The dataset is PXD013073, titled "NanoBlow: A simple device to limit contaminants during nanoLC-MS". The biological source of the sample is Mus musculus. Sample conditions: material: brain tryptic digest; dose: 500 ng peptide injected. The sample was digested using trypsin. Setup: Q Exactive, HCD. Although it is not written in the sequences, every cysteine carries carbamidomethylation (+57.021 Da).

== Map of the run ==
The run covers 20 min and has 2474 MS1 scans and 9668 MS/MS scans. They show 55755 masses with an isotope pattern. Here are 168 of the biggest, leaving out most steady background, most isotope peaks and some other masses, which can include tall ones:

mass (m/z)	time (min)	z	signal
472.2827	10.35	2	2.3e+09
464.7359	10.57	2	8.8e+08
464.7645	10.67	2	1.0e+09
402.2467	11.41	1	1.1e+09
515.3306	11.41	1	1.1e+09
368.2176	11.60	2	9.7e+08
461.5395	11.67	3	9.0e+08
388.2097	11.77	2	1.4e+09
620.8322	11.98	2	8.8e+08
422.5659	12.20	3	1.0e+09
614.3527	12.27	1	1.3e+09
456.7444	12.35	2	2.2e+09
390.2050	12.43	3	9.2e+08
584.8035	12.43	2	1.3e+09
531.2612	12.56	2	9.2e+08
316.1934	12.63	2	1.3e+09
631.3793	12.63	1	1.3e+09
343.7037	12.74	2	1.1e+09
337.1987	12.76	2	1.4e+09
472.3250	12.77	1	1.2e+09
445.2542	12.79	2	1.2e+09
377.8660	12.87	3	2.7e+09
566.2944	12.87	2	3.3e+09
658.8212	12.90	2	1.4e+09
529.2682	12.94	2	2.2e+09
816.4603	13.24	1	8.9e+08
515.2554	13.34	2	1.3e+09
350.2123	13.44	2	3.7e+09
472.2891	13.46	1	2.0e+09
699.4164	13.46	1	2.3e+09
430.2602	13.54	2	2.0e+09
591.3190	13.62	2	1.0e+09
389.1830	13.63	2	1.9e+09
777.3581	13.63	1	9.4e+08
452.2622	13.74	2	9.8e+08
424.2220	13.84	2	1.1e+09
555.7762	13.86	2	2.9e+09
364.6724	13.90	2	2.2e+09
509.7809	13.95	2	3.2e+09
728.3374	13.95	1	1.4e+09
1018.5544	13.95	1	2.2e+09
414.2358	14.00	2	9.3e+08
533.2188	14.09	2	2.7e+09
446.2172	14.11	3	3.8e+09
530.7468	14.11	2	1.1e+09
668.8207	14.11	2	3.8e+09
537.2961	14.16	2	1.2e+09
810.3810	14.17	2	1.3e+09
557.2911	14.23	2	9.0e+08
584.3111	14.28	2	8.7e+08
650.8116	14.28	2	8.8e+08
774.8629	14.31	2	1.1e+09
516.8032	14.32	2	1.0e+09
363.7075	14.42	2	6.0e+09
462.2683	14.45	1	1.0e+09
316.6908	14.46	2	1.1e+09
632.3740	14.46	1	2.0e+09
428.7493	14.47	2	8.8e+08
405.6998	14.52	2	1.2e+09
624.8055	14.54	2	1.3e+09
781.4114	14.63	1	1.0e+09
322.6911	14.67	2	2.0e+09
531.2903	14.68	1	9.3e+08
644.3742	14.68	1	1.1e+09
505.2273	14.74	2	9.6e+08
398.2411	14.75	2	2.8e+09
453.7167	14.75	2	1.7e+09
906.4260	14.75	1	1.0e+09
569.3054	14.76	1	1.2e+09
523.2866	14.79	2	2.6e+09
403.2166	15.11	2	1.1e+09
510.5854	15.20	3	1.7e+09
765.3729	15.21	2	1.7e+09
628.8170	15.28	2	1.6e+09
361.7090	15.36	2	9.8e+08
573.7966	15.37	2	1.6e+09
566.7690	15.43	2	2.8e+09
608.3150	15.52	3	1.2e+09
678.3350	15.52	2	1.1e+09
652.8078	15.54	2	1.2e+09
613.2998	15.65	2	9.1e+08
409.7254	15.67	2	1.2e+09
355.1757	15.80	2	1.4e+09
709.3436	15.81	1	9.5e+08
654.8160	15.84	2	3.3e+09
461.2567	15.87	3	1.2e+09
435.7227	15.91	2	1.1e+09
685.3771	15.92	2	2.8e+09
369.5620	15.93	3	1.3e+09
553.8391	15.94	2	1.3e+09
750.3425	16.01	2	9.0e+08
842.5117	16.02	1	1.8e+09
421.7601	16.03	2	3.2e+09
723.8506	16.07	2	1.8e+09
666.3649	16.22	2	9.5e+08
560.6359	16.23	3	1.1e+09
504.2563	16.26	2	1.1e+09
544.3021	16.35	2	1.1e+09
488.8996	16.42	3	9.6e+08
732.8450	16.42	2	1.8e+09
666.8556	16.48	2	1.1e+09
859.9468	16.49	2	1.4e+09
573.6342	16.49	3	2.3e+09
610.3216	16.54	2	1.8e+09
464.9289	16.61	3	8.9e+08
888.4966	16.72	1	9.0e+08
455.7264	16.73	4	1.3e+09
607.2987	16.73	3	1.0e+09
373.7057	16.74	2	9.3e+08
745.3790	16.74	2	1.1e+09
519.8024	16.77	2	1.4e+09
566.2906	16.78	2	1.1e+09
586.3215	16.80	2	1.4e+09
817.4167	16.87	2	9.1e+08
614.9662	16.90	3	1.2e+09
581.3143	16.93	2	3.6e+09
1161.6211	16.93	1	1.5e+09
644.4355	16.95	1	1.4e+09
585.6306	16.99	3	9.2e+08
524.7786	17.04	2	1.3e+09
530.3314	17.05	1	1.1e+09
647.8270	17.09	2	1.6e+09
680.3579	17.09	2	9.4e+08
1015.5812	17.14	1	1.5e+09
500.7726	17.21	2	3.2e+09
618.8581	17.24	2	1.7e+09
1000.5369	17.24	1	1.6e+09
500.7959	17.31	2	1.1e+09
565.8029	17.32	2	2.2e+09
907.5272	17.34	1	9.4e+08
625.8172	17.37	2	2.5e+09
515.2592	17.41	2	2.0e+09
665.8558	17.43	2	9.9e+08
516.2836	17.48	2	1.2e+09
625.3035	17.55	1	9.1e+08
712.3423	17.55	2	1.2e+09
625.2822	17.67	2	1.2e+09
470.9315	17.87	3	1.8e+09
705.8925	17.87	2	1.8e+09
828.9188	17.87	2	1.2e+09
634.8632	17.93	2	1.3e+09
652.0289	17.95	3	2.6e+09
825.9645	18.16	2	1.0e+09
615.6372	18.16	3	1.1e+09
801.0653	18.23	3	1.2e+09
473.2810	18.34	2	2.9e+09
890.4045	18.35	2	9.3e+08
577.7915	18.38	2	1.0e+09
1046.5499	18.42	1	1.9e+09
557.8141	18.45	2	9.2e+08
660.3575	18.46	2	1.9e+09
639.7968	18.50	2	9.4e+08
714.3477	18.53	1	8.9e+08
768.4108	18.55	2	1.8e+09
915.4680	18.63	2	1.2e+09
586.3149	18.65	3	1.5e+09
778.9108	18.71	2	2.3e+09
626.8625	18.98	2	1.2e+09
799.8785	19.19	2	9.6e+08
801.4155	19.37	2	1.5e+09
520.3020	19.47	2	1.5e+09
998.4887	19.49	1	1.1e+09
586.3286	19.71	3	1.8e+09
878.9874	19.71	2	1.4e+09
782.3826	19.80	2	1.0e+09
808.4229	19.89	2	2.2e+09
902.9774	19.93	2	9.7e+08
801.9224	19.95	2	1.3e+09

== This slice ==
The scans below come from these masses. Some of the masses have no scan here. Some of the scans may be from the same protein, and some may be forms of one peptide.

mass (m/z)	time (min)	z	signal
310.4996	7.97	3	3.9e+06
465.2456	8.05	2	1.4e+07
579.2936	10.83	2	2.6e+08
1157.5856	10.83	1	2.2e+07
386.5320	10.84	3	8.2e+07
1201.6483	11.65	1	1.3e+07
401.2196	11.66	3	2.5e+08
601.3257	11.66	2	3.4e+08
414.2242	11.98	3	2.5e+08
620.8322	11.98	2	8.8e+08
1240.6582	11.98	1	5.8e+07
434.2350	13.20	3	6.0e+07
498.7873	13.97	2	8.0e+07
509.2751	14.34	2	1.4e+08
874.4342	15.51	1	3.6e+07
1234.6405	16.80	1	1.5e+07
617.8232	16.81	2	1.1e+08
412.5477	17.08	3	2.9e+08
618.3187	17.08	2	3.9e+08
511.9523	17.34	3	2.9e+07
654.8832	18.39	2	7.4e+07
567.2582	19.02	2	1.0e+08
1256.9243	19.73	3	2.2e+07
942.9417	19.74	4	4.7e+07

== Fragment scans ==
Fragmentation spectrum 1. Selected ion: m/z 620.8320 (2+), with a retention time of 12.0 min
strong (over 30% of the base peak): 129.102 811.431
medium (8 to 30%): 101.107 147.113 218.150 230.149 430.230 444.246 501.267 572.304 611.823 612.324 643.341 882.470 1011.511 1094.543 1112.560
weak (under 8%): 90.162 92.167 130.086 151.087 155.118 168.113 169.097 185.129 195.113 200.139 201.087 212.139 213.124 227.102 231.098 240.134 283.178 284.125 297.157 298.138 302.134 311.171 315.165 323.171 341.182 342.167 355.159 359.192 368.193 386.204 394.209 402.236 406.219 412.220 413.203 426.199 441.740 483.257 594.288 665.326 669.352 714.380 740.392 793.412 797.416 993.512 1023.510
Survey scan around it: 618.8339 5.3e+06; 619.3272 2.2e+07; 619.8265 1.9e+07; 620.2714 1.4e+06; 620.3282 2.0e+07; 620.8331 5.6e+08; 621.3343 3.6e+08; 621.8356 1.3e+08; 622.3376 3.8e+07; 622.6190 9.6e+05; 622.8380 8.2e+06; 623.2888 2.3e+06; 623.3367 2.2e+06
Fragment assignments: y1 +K = 147.113; y2 +A = 218.150; y4 +PE = 444.246; y5 +G = 501.267; y6 +A = 572.304; y7 +A = 643.341; y8 +A = 714.380; y9 +P = 811.431; y9^2 = 406.219; y10 +A = 882.470; y10^2 = 441.740; y11 +E = 1011.511; y12 +T = 1112.560; b2 +KT = 230.149; b3 +E = 359.192; b4 +A = 430.230; b7 +PAA = 669.352; b8 +A = 740.392; b9 +G = 797.416; b11 +PE = 1023.510; b12 +A = 1094.543; y1-H2O = 129.102; y1-NH3 = 130.086; y2-H2O = 200.139; y5-H2O = 483.257; b2-H2O = 212.139; b2-NH3 = 213.124; b3-H2O = 341.182; b3-NH3 = 342.167; b4-H2O = 412.220; b4-NH3 = 413.203; a1 = 101.107; a4 = 402.236; precursor-H2O^2 = 611.823; precursor-NH3^2 = 612.324; AP internal = 169.097; EA internal = 201.087; PE internal = 227.102; TE internal = 231.098; APA internal = 240.134; GPE internal = 284.125; AAGP internal = 297.157; EAP internal = 298.138; TEA internal = 302.134; APAA internal = 311.171; AGPE internal = 355.159; PAAAG internal = 368.193
Likeliest peptide: KTEAPAAAGPEAK (high, 99%)

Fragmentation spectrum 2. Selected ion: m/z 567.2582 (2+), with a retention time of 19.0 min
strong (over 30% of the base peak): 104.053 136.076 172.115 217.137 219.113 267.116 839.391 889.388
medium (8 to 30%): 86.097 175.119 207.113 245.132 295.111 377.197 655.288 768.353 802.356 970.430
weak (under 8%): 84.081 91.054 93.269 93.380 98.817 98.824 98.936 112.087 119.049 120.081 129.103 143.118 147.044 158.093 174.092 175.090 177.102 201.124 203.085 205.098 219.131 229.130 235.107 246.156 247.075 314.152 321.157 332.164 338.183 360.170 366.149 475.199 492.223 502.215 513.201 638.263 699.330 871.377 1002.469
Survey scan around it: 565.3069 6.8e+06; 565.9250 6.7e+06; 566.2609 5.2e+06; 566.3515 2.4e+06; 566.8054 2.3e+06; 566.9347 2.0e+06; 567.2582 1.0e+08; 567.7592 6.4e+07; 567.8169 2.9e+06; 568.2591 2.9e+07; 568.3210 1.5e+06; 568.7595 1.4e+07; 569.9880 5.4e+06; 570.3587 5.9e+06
Fragment assignments: y1 +R = 175.119; y2 +A = 246.156; y3 +M = 377.197; y4 +D = 492.223; y5 +Y = 655.288; y6 +F = 802.356; y7 +S = 889.388; y8 +I = 1002.469; b2 +MI = 245.132; b3 +S = 332.164; y1-NH3 = 158.093; y2-NH3 = 229.130; y3-NH3 = 360.170; y4-NH3 = 475.199; y5-NH3 = 638.263; y7-H2O = 871.377; b3-H2O = 314.152; a2 = 217.137; MA-CO internal = 175.090; IS internal = 201.124; MA internal = 203.085; SF-CO internal = 207.113; SF internal = 235.107; DM internal = 247.075; SFYD internal = 513.201; imm(L/I) = 86.097; imm(M) = 104.053; imm(R-NH3) = 112.087; imm(F) = 120.081; imm(Y) = 136.076
Likeliest peptide: MISFYDMAR (fairly high, 90%)

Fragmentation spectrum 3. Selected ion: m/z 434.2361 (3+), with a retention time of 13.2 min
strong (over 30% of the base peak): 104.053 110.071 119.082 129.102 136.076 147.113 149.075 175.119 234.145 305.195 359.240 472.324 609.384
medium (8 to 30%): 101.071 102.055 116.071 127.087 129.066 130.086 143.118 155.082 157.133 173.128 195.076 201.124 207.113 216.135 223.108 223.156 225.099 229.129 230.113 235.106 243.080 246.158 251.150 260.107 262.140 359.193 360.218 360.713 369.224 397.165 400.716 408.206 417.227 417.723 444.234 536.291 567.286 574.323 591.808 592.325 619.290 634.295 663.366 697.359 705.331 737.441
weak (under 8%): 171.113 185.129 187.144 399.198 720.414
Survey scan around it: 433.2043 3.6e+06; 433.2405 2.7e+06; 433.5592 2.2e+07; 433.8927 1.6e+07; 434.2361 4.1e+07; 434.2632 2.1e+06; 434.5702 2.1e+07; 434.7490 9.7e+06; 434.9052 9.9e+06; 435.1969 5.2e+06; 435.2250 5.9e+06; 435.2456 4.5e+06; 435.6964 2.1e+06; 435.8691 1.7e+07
Fragment assignments: y1 +K = 147.113; y2 +S = 234.145; y6 = 592.325; y7 +A = 663.366; y8^2 +H = 400.716; y9^2 +S = 444.234; y11^2 +AL = 536.291; b2 +TQ = 230.113; y1-H2O = 129.102; y1-NH3 = 130.086; y2-H2O = 216.135; y4-NH3^2 = 201.124; y6-H2O = 574.323; y12-NH3^2 = 591.808; SSAI internal = 359.193; imm(Q) = 101.071; imm(H) = 110.071
Likeliest peptide: TQALSHASSAISK (high, 99%)
Probable co-eluting peptide: MQHLIAR (2+), giving y1 = 175.119; y2 = 246.158; b2 = 260.107; y3 = 359.240; b3 = 397.165; y4 = 472.324; y5 = 609.384; y6 = 737.441

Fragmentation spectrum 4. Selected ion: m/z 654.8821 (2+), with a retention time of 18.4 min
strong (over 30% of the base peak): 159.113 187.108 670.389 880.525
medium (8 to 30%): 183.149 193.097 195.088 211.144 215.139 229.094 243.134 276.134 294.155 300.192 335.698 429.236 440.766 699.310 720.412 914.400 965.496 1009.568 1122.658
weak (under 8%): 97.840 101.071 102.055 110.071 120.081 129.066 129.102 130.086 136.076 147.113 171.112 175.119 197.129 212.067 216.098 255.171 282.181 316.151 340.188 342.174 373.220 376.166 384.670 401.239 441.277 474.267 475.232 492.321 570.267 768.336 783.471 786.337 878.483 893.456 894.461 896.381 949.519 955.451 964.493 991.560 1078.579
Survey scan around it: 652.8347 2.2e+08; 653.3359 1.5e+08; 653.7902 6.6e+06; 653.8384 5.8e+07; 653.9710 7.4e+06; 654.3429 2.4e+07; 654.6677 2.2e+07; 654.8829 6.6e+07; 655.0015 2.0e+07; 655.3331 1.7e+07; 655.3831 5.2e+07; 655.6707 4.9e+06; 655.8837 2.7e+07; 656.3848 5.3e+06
Fragment assignments: y1 +R = 175.119; y3 +PT = 373.220; y4 +T = 474.267; y6 +PV = 670.389; y6^2 = 335.698; y7 +L = 783.471; y8 +P = 880.525; y8^2 = 440.766; y9 +E = 1009.568; y10 +I = 1122.658; b2 +SV = 187.108; b3 +I = 300.192; b4 +E = 429.236; y9-H2O = 991.560; b3-H2O = 282.181; a2 = 159.113; a4 = 401.239; PL-CO internal = 183.149; PV internal = 197.129; PL internal = 211.144; IE-CO internal = 215.139; IE internal = 243.134; IEP internal = 340.188; imm(E) = 102.055
Likeliest peptide: SVIEPLPVTPTR (high, 99%)

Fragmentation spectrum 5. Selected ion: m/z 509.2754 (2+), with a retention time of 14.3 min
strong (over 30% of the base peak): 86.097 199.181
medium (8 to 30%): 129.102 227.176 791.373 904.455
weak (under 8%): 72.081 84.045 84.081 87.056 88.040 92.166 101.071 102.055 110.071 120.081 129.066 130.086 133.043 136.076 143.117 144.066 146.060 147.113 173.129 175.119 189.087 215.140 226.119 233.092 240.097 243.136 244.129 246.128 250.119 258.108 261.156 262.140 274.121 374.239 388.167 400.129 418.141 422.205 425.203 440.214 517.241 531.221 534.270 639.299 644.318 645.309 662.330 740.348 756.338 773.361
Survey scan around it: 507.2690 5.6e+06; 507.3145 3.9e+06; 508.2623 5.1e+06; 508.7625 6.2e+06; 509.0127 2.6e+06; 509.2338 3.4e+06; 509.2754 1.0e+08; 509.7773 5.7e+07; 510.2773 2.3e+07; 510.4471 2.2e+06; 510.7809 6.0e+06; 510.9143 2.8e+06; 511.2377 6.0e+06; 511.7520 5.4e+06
Fragment assignments: y1 +K = 147.113; y2 +N = 261.156; y3 +L = 374.239; y4 +C = 534.270; y5 +Q = 662.330; y6 +E = 791.373; y7 +I = 904.455; b2 +II = 227.176; y1-H2O = 129.102; y1-NH3 = 130.086; y2-NH3 = 244.129; y4-NH3 = 517.241; y5-NH3 = 645.309; y6-H2O = 773.361; a2 = 199.181; IE-CO internal = 215.140; EQ-H2O internal = 240.097; IE internal = 243.136; CL-CO internal = 246.128; EQ internal = 258.108; CL internal = 274.121; CLN internal = 388.167; EQC-H2O internal = 400.129; EQC internal = 418.141; IEQC internal = 531.221; imm(E-H2O) = 84.045; imm(K-NH3) = 84.081; imm(L/I) = 86.097; imm(N) = 87.056; imm(Q) = 101.071; imm(E) = 102.055; imm(C(cam)) = 133.043
Likeliest peptide: IIEQCLNK (high, 99%)

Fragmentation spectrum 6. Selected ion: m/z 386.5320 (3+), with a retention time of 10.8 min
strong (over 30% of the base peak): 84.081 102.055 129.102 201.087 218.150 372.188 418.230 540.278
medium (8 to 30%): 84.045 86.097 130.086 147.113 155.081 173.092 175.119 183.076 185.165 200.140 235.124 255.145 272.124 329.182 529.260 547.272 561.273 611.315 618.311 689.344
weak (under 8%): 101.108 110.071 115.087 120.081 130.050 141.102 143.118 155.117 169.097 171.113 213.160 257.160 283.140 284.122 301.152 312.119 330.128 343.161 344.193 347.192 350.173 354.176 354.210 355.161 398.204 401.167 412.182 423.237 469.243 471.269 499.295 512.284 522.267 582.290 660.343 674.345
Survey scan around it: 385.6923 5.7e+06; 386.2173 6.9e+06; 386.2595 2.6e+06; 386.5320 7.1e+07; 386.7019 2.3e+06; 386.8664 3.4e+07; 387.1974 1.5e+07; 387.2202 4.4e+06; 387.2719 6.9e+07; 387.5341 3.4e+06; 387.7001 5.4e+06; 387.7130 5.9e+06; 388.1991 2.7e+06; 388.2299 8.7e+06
Fragment assignments: y1 +K = 147.113; y2 +A = 218.150; y3 +E = 347.192; y4 +A = 418.230; y5 +E = 547.272; y6 +A = 618.311; y7 +A = 689.344; b3 +KGD = 301.152; b4 +A = 372.188; b5 +P = 469.243; b5^2 = 235.124; b6 +A = 540.278; b7 +A = 611.315; y1-H2O = 129.102; y1-NH3 = 130.086; y2-H2O = 200.140; y3-H2O = 329.182; y5-H2O = 529.260; b2-NH3 = 169.097; b3-H2O = 283.140; b3-NH3 = 284.122; b4-H2O = 354.176; b4-NH3 = 355.161; b6-H2O = 522.267; a1 = 101.108; a4 = 344.193; a6 = 512.284; AE-CO internal = 173.092; AE-H2O internal = 183.076; AE internal = 201.087; AAE internal = 272.124; EAE-H2O internal = 312.119; EAE internal = 330.128; AAEA internal = 343.161; AEAE internal = 401.167; imm(E-H2O) = 84.045; imm(K-NH3) = 84.081; imm(E) = 102.055
Likeliest peptide: KGDAPAAEAEAK (high, 99%)

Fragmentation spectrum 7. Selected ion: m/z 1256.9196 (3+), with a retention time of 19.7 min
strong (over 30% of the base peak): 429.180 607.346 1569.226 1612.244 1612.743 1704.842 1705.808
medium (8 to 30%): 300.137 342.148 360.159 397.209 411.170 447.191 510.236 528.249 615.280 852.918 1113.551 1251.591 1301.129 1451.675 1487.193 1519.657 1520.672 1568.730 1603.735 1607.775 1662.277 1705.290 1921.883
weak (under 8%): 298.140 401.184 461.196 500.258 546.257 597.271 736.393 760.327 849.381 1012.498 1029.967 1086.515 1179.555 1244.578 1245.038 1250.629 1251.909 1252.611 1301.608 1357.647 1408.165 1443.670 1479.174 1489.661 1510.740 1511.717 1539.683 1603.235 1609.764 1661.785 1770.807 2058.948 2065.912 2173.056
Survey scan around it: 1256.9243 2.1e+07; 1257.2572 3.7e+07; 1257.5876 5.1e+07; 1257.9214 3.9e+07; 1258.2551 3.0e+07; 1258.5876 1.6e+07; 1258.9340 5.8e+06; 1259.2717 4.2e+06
Fragment assignments: y5 = 607.346; y6 +E = 736.393; y8 +FE = 1012.498; y9 +T = 1113.551; y10 +H = 1250.629; y12 +PY = 1510.740; y13 +P = 1607.775; y14 +P = 1704.842; y14^2 = 852.918; y16 +GC = 1921.883; y17 +H = 2058.948; y17^2 = 1029.967; y18^2 +L = 1086.515; y19^2 +W = 1179.555; y22^2 +NLE = 1357.647; y23^2 +T = 1408.165; y24^2 +S = 1451.675; y25^2 +A = 1487.193; y26^2 +Y = 1568.730; y27^2 +S = 1612.244; y28^2 +V = 1661.785; y29^2 +S = 1705.290; y30^2 +M = 1770.807; b3 +EVM = 360.159; b4 +S = 447.191; b5 +V = 546.257; y27-H2O^2 = 1603.235; y27-NH3^2 = 1603.735; b3-H2O = 342.148; b4-H2O = 429.180; b5-H2O = 528.249; b6-H2O = 615.280; b8-H2O = 849.381; b25-H2O^2 = 1443.670; y26^2 isotope = 1569.226; y27^2 isotope = 1612.743; y28^2 isotope = 1662.277
Likeliest peptide: EVMSVSYASTNLEWLHGCPPPYHTFEEPTYVK (high, 99%)

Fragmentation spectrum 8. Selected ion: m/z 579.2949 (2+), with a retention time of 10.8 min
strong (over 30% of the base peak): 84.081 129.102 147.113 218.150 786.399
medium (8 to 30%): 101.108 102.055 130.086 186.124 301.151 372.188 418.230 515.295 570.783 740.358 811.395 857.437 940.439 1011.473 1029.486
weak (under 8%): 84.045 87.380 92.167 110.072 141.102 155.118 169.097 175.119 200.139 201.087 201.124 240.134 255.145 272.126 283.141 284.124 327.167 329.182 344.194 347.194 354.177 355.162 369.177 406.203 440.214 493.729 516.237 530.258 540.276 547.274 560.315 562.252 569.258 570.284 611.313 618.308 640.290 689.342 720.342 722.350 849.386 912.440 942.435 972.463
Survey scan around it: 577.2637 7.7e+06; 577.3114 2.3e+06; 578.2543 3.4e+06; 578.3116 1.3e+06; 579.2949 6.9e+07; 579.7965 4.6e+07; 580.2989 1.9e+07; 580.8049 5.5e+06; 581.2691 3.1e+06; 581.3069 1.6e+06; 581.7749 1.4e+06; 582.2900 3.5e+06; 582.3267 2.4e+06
The same neutral mass as scan 6, in a different charge state and at about the same time. The peaks in common include that scan's b7, y1, y2, y3, y4, y5, y6 and y7.
Fragment assignments: y1 +K = 147.113; y2 +A = 218.150; y3 +E = 347.194; y4 +A = 418.230; y5 +E = 547.274; y6 +A = 618.308; y7 +A = 689.342; y8 +P = 786.399; y9 +A = 857.437; y10 +D = 972.463; y11 +G = 1029.486; b2 +KG = 186.124; b3 +D = 301.151; b4 +A = 372.188; b6 +PA = 540.276; b7 +A = 611.313; b8 +E = 740.358; b9 +A = 811.395; b9^2 = 406.203; b10 +E = 940.439; b11 +A = 1011.473; y1-H2O = 129.102; y1-NH3 = 130.086; y2-H2O = 200.139; y2-NH3 = 201.124; y3-H2O = 329.182; b2-NH3 = 169.097; b3-H2O = 283.141; b3-NH3 = 284.124; b4-H2O = 354.177; b4-NH3 = 355.162; b8-H2O = 722.350; a1 = 101.108; a4 = 344.194; a10 = 912.440; precursor-H2O^2 = 570.284; precursor-NH3^2 = 570.783; AE internal = 201.087; APA internal = 240.134; AAE internal = 272.126; PAAE internal = 369.177; PAAEA internal = 440.214; PAAEAE internal = 569.258; imm(E-H2O) = 84.045; imm(K-NH3) = 84.081; imm(E) = 102.055
Likeliest peptide: KGDAPAAEAEAK (high, 99%)

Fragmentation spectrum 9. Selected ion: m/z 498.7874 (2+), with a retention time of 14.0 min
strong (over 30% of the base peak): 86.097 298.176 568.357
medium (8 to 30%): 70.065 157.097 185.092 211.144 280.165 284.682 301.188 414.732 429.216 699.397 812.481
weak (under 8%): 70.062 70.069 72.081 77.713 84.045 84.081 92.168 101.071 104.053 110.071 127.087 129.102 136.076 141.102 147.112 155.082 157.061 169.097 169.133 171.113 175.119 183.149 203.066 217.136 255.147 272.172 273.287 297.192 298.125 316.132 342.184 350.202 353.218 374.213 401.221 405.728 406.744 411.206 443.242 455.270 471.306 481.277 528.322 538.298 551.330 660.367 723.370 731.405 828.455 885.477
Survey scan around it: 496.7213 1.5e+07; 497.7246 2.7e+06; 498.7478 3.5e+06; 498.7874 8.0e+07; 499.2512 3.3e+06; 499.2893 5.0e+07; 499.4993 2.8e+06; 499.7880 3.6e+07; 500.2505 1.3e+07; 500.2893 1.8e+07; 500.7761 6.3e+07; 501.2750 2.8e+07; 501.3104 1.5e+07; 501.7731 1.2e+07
Fragment assignments: y1 +R = 175.119; y2 +P = 272.172; y4 +AK = 471.306; y5 +P = 568.357; y5^2 = 284.682; y6 +M = 699.397; y6^2 = 350.202; y7 +L = 812.481; y7^2 = 406.744; y8^2 +P = 455.270; b2 +SP = 185.092; b3 +L = 298.176; b4 +M = 429.216; y2-NH3 = 255.147; y5-NH3 = 551.330; b3-H2O = 280.165; b4-H2O = 411.206; a2 = 157.097; a4 = 401.221; PA-CO internal = 141.102; PA internal = 169.097; PL-CO internal = 183.149; PL internal = 211.144; PAK internal = 297.192; PLM internal = 342.184; imm(P) = 70.065; imm(K-NH3) = 84.081; imm(L/I) = 86.097; imm(M) = 104.053
Likeliest peptide: SPLMPAKPR (high, 99%)
Probable co-eluting peptide: IGPASQGLQK (2+), giving y1 = 147.112; b2 = 171.113; y6 = 660.367; y7 = 731.405; y8 = 828.455; y9 = 885.477

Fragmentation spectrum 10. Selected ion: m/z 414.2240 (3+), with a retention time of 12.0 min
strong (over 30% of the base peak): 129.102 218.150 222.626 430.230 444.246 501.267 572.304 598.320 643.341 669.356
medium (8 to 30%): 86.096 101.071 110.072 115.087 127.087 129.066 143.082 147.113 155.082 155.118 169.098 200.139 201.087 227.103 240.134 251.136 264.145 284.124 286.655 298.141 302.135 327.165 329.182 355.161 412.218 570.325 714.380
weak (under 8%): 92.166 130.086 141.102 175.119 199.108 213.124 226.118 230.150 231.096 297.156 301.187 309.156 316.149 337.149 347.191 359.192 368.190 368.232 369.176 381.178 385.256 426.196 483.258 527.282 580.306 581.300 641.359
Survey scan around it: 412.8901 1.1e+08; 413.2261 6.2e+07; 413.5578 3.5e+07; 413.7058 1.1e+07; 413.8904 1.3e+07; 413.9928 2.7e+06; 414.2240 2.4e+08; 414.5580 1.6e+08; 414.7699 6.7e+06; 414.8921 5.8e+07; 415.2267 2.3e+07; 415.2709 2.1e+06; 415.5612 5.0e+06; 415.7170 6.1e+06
The same neutral mass as scan 1, in a different charge state and at about the same time. Shared peaks include scan 1's b7, y1, y2, y4, y5, y6, y7 and y8.
Fragment assignments: y1 +K = 147.113; y2 +A = 218.150; y3 +E = 347.191; y4 +P = 444.246; y4^2 = 222.626; y5 +G = 501.267; y5^2 = 251.136; y6 +A = 572.304; y6^2 = 286.655; y7 +A = 643.341; y8 +A = 714.380; b2 +KT = 230.150; b3 +E = 359.192; b4 +A = 430.230; b5 +P = 527.282; b5^2 = 264.145; b6 +A = 598.320; b7 +A = 669.356; y1-H2O = 129.102; y1-NH3 = 130.086; y2-H2O = 200.139; y3-H2O = 329.182; y5-H2O = 483.258; b2-NH3 = 213.124; b4-H2O = 412.218; b6-H2O = 580.306; a6 = 570.325; a7 = 641.359; AG-CO internal = 101.071; AA-CO internal = 115.087; GP-CO internal = 127.087; AG internal = 129.066; AP-CO internal = 141.102; AA internal = 143.082; GP internal = 155.082; AP internal = 169.098; PE-CO internal = 199.108; EA internal = 201.087; AGP internal = 226.118; PE internal = 227.103; TE internal = 231.096; APA internal = 240.134; GPE internal = 284.124; AAGP internal = 297.156; EAP internal = 298.141; TEA internal = 302.135; AGPE internal = 355.161; PAAAG internal = 368.190; EAPA internal = 369.176
Likeliest peptide: KTEAPAAAGPEAK (high, 99%)

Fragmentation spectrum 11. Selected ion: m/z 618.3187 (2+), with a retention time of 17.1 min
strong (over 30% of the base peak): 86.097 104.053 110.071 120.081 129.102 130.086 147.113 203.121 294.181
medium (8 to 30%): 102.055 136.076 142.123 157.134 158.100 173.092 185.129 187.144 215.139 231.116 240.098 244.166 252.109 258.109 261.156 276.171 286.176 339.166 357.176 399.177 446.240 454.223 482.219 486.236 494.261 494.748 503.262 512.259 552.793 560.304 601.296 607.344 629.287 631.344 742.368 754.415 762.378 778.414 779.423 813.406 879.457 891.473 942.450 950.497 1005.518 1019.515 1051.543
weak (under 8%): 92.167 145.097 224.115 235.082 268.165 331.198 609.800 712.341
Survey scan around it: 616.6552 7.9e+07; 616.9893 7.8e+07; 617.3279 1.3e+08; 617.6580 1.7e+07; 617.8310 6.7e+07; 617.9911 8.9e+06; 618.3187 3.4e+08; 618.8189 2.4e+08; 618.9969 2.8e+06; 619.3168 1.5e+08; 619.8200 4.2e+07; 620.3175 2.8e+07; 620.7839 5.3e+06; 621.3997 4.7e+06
Fragment assignments: y1 +K = 147.113; y2 +F = 294.181; y4 +AE = 494.261; y5 +I = 607.344; y6 +F = 754.415; y7 +H = 891.473; y7^2 = 446.240; y8 +N = 1005.518; y8^2 = 503.262; y9^2 +V = 552.793; b2 +MV = 231.116; b4 +NH = 482.219; b5 +F = 629.287; b6 +I = 742.368; b7 +A = 813.406; b8 +E = 942.450; y1-H2O = 129.102; y1-NH3 = 130.086; y2-H2O = 276.171; y8-NH3^2 = 494.748; a2 = 203.121; a4 = 454.223; a5 = 601.296; precursor-NH3^2 = 609.800; IA-CO internal = 157.134; IA internal = 185.129; NH-CO internal = 224.115; NH internal = 252.109; NHF internal = 399.177; NHFI internal = 512.259; imm(L/I) = 86.097; imm(E) = 102.055; imm(M) = 104.053; imm(H) = 110.071; imm(F) = 120.081
Likeliest peptide: MVNHFIAEFK (high, 99%)

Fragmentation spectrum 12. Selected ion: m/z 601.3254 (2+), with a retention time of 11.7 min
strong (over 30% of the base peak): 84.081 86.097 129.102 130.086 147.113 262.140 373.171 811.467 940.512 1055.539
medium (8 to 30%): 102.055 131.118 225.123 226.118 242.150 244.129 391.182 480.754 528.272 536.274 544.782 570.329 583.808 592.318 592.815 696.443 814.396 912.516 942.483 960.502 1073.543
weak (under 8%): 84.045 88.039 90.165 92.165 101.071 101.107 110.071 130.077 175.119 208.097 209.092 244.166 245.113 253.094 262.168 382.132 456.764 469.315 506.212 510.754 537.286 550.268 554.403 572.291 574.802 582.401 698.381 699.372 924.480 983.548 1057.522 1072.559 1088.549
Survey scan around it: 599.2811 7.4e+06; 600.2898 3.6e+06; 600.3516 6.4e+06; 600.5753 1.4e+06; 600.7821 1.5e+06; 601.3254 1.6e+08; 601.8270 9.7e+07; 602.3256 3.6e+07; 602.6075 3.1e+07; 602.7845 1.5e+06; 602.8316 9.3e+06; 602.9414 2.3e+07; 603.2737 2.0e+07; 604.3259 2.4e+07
Fragment assignments: y1 +K = 147.113; y2 +D = 262.140; y3 +E = 391.182; y4 +D = 506.212; y8 = 960.502; y8^2 = 480.754; y9 +Q = 1088.549; y9^2 = 544.782; b2 +LQ = 242.150; b4 +GK[+42.0470] = 469.315; b5 +I = 582.401; b6 +N = 696.443; b7 +D = 811.467; b8 +E = 940.512; b9 +D = 1055.539; b9^2 = 528.272; y1-H2O = 129.102; y1-NH3 = 130.086; y2-H2O = 244.129; y2-NH3 = 245.113; y3-H2O = 373.171; y8-H2O = 942.483; y9-NH3^2 = 536.274; b2-NH3 = 225.123; a5 = 554.403; a8 = 912.516; precursor-H2O^2 = 592.318; precursor-NH3^2 = 592.815; imm(E-H2O) = 84.045; imm(K-NH3) = 84.081; imm(L/I) = 86.097; imm(D) = 88.039; imm(Q) = 101.071; imm(K) = 101.107; imm(E) = 102.055
Likeliest peptide: LQGK[+42.0470]INDEDK (fairly high, 90%)

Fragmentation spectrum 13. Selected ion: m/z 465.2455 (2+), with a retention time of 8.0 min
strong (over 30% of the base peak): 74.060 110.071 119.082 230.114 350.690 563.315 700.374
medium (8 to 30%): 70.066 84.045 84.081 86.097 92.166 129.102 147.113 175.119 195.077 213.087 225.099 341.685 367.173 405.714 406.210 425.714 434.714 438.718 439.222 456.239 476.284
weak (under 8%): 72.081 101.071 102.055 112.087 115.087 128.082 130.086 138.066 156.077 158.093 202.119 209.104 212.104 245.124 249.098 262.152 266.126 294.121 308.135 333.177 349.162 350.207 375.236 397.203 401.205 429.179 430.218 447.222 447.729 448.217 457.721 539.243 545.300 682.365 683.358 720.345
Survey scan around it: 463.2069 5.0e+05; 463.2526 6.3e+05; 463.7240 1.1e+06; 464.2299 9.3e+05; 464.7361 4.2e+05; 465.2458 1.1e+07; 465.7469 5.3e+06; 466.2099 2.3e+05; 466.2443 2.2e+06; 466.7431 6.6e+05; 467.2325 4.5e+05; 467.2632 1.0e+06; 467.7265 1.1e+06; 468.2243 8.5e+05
Fragment assignments: y1 +R = 175.119; y2 +S = 262.152; y3 +L = 375.236; y4 +T = 476.284; y5 +S = 563.315; y6 +H = 700.374; y6^2 = 350.690; b2 +TQ = 230.114; b3 +H = 367.173; y1-NH3 = 158.093; y2-NH3 = 245.124; y5-H2O = 545.300; y6-H2O = 682.365; y6-H2O^2 = 341.685; y7-H2O^2 = 405.714; y7-NH3^2 = 406.210; b2-H2O = 212.104; b2-NH3 = 213.087; b3-H2O = 349.162; a1 = 74.060; a2 = 202.119; precursor-H2O^2 = 456.239; HS internal = 225.099; QH internal = 266.126; imm(Q-NH3) = 84.045; imm(L/I) = 86.097; imm(Q) = 101.071; imm(H) = 110.071; imm(R-NH3) = 112.087
Likeliest peptide: TQHSTLSR (high, 99%)

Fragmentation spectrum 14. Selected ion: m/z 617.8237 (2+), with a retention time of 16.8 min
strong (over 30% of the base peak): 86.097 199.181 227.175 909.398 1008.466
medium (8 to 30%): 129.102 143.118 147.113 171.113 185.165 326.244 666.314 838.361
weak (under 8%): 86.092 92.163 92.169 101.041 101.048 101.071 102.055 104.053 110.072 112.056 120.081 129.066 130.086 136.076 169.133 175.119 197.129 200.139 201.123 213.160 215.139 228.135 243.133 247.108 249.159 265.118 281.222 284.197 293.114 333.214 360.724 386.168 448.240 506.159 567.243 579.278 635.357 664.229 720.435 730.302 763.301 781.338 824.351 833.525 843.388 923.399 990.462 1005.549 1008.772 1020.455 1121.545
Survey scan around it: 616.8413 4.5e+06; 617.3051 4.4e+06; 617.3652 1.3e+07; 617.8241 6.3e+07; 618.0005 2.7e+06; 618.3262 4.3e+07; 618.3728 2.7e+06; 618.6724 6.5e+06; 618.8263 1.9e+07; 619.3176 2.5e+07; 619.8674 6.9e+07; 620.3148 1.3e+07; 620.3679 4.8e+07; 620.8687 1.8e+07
Fragment assignments: y1 +K = 147.113; y3 +SV = 333.214; y4 +D = 448.240; y5 +M = 579.278; y6 +S = 666.314; y7 +D = 781.338; y8 +G = 838.361; y9 +A = 909.398; y10 +V = 1008.466; y11 +L = 1121.545; b2 +IL = 227.175; b3 +V = 326.244; y1-H2O = 129.102; y1-NH3 = 130.086; y10-H2O = 990.462; a2 = 199.181; AG-CO internal = 101.071; AG internal = 129.066; VA-CO internal = 143.118; VA internal = 171.113; LV-CO internal = 185.165; LV internal = 213.160; VAG internal = 228.135; LVA internal = 284.197; imm(L/I) = 86.097; imm(M) = 104.053
Likeliest peptide: ILVAGDSMDSVK (high, 99%)

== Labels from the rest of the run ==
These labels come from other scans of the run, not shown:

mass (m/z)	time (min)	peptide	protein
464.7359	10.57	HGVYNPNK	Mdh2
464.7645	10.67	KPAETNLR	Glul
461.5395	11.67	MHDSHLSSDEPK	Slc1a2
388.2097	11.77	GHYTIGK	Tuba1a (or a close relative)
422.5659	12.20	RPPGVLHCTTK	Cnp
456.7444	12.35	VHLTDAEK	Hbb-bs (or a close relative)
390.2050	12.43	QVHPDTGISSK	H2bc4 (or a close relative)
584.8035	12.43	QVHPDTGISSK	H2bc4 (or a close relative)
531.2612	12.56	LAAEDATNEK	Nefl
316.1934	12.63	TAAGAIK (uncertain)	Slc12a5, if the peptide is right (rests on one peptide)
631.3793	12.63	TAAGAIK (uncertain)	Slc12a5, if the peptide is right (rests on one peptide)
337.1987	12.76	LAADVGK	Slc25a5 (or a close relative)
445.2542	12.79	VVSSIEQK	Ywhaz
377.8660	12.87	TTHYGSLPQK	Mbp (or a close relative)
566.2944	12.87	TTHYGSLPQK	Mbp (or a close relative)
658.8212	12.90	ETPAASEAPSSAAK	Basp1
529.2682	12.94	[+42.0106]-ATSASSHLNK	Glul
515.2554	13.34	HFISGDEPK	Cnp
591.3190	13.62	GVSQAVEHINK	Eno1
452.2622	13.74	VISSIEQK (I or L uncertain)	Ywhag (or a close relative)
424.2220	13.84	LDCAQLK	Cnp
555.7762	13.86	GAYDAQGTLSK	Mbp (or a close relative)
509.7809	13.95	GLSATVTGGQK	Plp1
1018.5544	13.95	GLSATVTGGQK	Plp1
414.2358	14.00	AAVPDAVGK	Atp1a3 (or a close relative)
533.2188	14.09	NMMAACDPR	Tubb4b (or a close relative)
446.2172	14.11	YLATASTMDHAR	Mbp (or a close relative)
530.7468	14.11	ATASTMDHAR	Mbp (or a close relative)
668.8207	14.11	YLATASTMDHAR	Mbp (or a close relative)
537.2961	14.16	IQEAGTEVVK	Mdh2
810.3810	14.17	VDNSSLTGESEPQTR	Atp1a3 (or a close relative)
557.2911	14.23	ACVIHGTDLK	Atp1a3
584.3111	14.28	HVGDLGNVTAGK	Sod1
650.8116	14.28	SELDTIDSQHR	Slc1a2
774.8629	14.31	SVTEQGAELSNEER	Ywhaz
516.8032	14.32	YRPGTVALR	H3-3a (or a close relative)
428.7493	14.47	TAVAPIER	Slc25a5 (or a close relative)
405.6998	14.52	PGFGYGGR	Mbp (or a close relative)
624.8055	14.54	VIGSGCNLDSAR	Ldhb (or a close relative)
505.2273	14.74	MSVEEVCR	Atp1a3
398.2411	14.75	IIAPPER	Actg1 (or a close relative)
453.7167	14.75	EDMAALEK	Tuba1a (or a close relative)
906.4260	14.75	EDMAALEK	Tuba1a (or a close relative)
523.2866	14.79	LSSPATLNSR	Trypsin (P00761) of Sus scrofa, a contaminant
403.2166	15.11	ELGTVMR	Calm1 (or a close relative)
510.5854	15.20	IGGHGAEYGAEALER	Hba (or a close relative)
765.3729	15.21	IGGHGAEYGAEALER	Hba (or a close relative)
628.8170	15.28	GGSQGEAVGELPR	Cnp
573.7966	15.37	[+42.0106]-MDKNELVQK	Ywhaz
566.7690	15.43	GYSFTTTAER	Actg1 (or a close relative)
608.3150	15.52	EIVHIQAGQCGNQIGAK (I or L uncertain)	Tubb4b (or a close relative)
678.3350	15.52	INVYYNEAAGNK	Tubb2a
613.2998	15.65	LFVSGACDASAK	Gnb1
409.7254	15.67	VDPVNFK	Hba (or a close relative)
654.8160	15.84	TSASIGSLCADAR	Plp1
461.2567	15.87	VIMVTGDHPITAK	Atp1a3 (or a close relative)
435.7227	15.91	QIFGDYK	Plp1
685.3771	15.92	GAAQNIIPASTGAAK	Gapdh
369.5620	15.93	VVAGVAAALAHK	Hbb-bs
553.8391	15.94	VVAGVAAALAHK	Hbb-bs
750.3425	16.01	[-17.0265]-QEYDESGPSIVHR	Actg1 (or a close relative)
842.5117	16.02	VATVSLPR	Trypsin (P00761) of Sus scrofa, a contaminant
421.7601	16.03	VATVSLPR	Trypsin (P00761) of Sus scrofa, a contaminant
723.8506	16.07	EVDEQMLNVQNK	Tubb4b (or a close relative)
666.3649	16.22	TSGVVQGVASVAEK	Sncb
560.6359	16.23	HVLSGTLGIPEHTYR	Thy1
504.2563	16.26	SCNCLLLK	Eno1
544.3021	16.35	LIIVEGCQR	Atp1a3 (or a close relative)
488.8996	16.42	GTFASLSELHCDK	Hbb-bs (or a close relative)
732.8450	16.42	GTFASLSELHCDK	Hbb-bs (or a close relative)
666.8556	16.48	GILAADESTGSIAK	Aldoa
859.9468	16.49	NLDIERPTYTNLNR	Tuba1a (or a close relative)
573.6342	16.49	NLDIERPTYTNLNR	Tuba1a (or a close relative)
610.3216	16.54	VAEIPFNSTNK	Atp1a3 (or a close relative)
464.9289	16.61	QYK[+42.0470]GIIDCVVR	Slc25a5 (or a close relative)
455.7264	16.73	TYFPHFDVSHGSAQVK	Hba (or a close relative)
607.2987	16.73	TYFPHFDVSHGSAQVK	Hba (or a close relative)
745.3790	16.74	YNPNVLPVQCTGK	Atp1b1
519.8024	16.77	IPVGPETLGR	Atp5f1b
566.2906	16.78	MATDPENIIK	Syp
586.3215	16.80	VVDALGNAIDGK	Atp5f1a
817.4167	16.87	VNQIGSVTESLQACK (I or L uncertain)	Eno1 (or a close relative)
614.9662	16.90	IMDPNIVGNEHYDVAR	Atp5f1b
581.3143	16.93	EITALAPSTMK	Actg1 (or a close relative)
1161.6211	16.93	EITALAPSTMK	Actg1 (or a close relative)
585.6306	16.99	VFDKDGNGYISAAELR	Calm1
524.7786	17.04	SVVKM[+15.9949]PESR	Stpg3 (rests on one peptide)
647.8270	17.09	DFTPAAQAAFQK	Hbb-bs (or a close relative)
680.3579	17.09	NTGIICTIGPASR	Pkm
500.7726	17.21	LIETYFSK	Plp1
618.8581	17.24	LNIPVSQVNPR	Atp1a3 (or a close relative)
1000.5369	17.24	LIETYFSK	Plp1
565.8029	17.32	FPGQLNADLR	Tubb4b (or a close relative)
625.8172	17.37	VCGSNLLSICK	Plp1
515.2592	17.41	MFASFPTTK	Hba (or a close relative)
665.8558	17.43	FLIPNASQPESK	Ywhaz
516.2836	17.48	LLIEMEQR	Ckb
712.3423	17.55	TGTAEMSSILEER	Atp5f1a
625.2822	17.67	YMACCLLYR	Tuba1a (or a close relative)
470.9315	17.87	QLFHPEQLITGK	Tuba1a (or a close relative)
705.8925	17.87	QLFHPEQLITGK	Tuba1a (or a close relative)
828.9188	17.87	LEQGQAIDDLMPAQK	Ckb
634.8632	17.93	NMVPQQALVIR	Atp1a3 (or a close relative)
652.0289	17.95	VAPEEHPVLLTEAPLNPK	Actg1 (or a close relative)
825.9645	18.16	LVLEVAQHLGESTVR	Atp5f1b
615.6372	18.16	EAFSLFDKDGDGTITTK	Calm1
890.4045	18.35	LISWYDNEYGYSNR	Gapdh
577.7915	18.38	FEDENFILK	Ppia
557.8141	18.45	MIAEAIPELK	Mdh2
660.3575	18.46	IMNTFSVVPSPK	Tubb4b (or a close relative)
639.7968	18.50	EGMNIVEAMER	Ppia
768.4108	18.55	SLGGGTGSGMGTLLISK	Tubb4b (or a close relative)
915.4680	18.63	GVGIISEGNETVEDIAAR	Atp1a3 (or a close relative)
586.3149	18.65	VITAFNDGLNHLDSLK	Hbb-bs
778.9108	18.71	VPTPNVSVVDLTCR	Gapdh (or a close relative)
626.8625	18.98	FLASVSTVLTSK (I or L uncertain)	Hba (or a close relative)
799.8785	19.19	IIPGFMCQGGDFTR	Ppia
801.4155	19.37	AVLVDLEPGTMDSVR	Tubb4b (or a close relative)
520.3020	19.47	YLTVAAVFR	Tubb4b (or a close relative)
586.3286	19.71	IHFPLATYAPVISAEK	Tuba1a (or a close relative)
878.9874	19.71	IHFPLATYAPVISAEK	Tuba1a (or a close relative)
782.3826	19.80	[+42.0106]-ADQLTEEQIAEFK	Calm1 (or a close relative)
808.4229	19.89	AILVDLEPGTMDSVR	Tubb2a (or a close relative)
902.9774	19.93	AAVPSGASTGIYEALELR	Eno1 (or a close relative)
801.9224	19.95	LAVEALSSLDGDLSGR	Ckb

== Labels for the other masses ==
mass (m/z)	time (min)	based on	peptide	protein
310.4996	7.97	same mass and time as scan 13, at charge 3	TQHSTLSR	Stx1b (or a close relative)
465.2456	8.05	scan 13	TQHSTLSR	Stx1b (or a close relative)
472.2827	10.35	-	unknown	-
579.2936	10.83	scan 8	KGDAPAAEAEAK	Gap43
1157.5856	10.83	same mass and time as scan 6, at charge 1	KGDAPAAEAEAK	Gap43
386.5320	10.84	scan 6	KGDAPAAEAEAK	Gap43
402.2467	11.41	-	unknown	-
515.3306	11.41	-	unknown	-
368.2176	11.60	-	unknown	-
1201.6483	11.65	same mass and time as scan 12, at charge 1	LQGK[+42.0470]INDEDK	Hspa8
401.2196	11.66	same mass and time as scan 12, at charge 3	LQGK[+42.0470]INDEDK	Hspa8
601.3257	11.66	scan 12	LQGK[+42.0470]INDEDK	Hspa8
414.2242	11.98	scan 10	KTEAPAAAGPEAK	Basp1
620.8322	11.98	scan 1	KTEAPAAAGPEAK	Basp1
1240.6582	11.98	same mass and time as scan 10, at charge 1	KTEAPAAAGPEAK	Basp1
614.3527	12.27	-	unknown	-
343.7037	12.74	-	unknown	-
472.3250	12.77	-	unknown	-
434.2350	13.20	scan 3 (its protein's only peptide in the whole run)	TQALSHASSAISK	Homer1 (rests on one peptide)
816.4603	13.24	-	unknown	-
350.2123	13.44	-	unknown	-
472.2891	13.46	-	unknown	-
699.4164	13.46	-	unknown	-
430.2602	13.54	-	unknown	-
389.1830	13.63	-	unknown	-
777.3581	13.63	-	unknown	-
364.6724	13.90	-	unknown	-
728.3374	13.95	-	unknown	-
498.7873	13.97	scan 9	SPLMPAKPR	Mobp
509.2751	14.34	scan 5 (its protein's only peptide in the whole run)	IIEQCLNK	Ndufs2 (rests on one peptide)
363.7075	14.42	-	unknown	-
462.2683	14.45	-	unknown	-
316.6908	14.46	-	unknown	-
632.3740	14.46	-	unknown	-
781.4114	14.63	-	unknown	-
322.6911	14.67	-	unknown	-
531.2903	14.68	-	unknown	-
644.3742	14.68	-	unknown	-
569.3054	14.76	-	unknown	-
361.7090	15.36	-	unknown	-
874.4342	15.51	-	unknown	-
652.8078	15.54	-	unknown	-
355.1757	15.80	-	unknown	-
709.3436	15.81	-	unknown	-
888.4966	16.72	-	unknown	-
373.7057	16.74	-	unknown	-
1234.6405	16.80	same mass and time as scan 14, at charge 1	ILVAGDSMDSVK	Ap2a1
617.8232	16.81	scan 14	ILVAGDSMDSVK	Ap2a1
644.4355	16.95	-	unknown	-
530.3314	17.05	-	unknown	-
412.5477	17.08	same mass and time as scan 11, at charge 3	MVNHFIAEFK	Hspa8
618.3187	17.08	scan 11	MVNHFIAEFK	Hspa8
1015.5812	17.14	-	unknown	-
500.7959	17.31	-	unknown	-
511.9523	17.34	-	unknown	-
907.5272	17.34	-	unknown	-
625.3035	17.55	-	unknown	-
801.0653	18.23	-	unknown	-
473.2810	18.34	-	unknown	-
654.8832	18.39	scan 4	SVIEPLPVTPTR	Pak1
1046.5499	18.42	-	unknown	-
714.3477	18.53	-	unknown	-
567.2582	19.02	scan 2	MISFYDMAR	Atp6v1a
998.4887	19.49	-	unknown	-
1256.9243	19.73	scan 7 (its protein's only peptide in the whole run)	EVMSVSYASTNLEWLHGCPPPYHTFEEPTYVK	Mtco1 (rests on one peptide)
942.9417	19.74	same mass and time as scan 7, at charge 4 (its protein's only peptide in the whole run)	EVMSVSYASTNLEWLHGCPPPYHTFEEPTYVK	Mtco1 (rests on one peptide)

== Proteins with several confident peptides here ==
- Scans 11 and 12: 2 peptides of Heat shock cognate 71 kDa protein (Hspa8, P63017). These scans cover residues 237-246 and 558-567 of its 646 residues.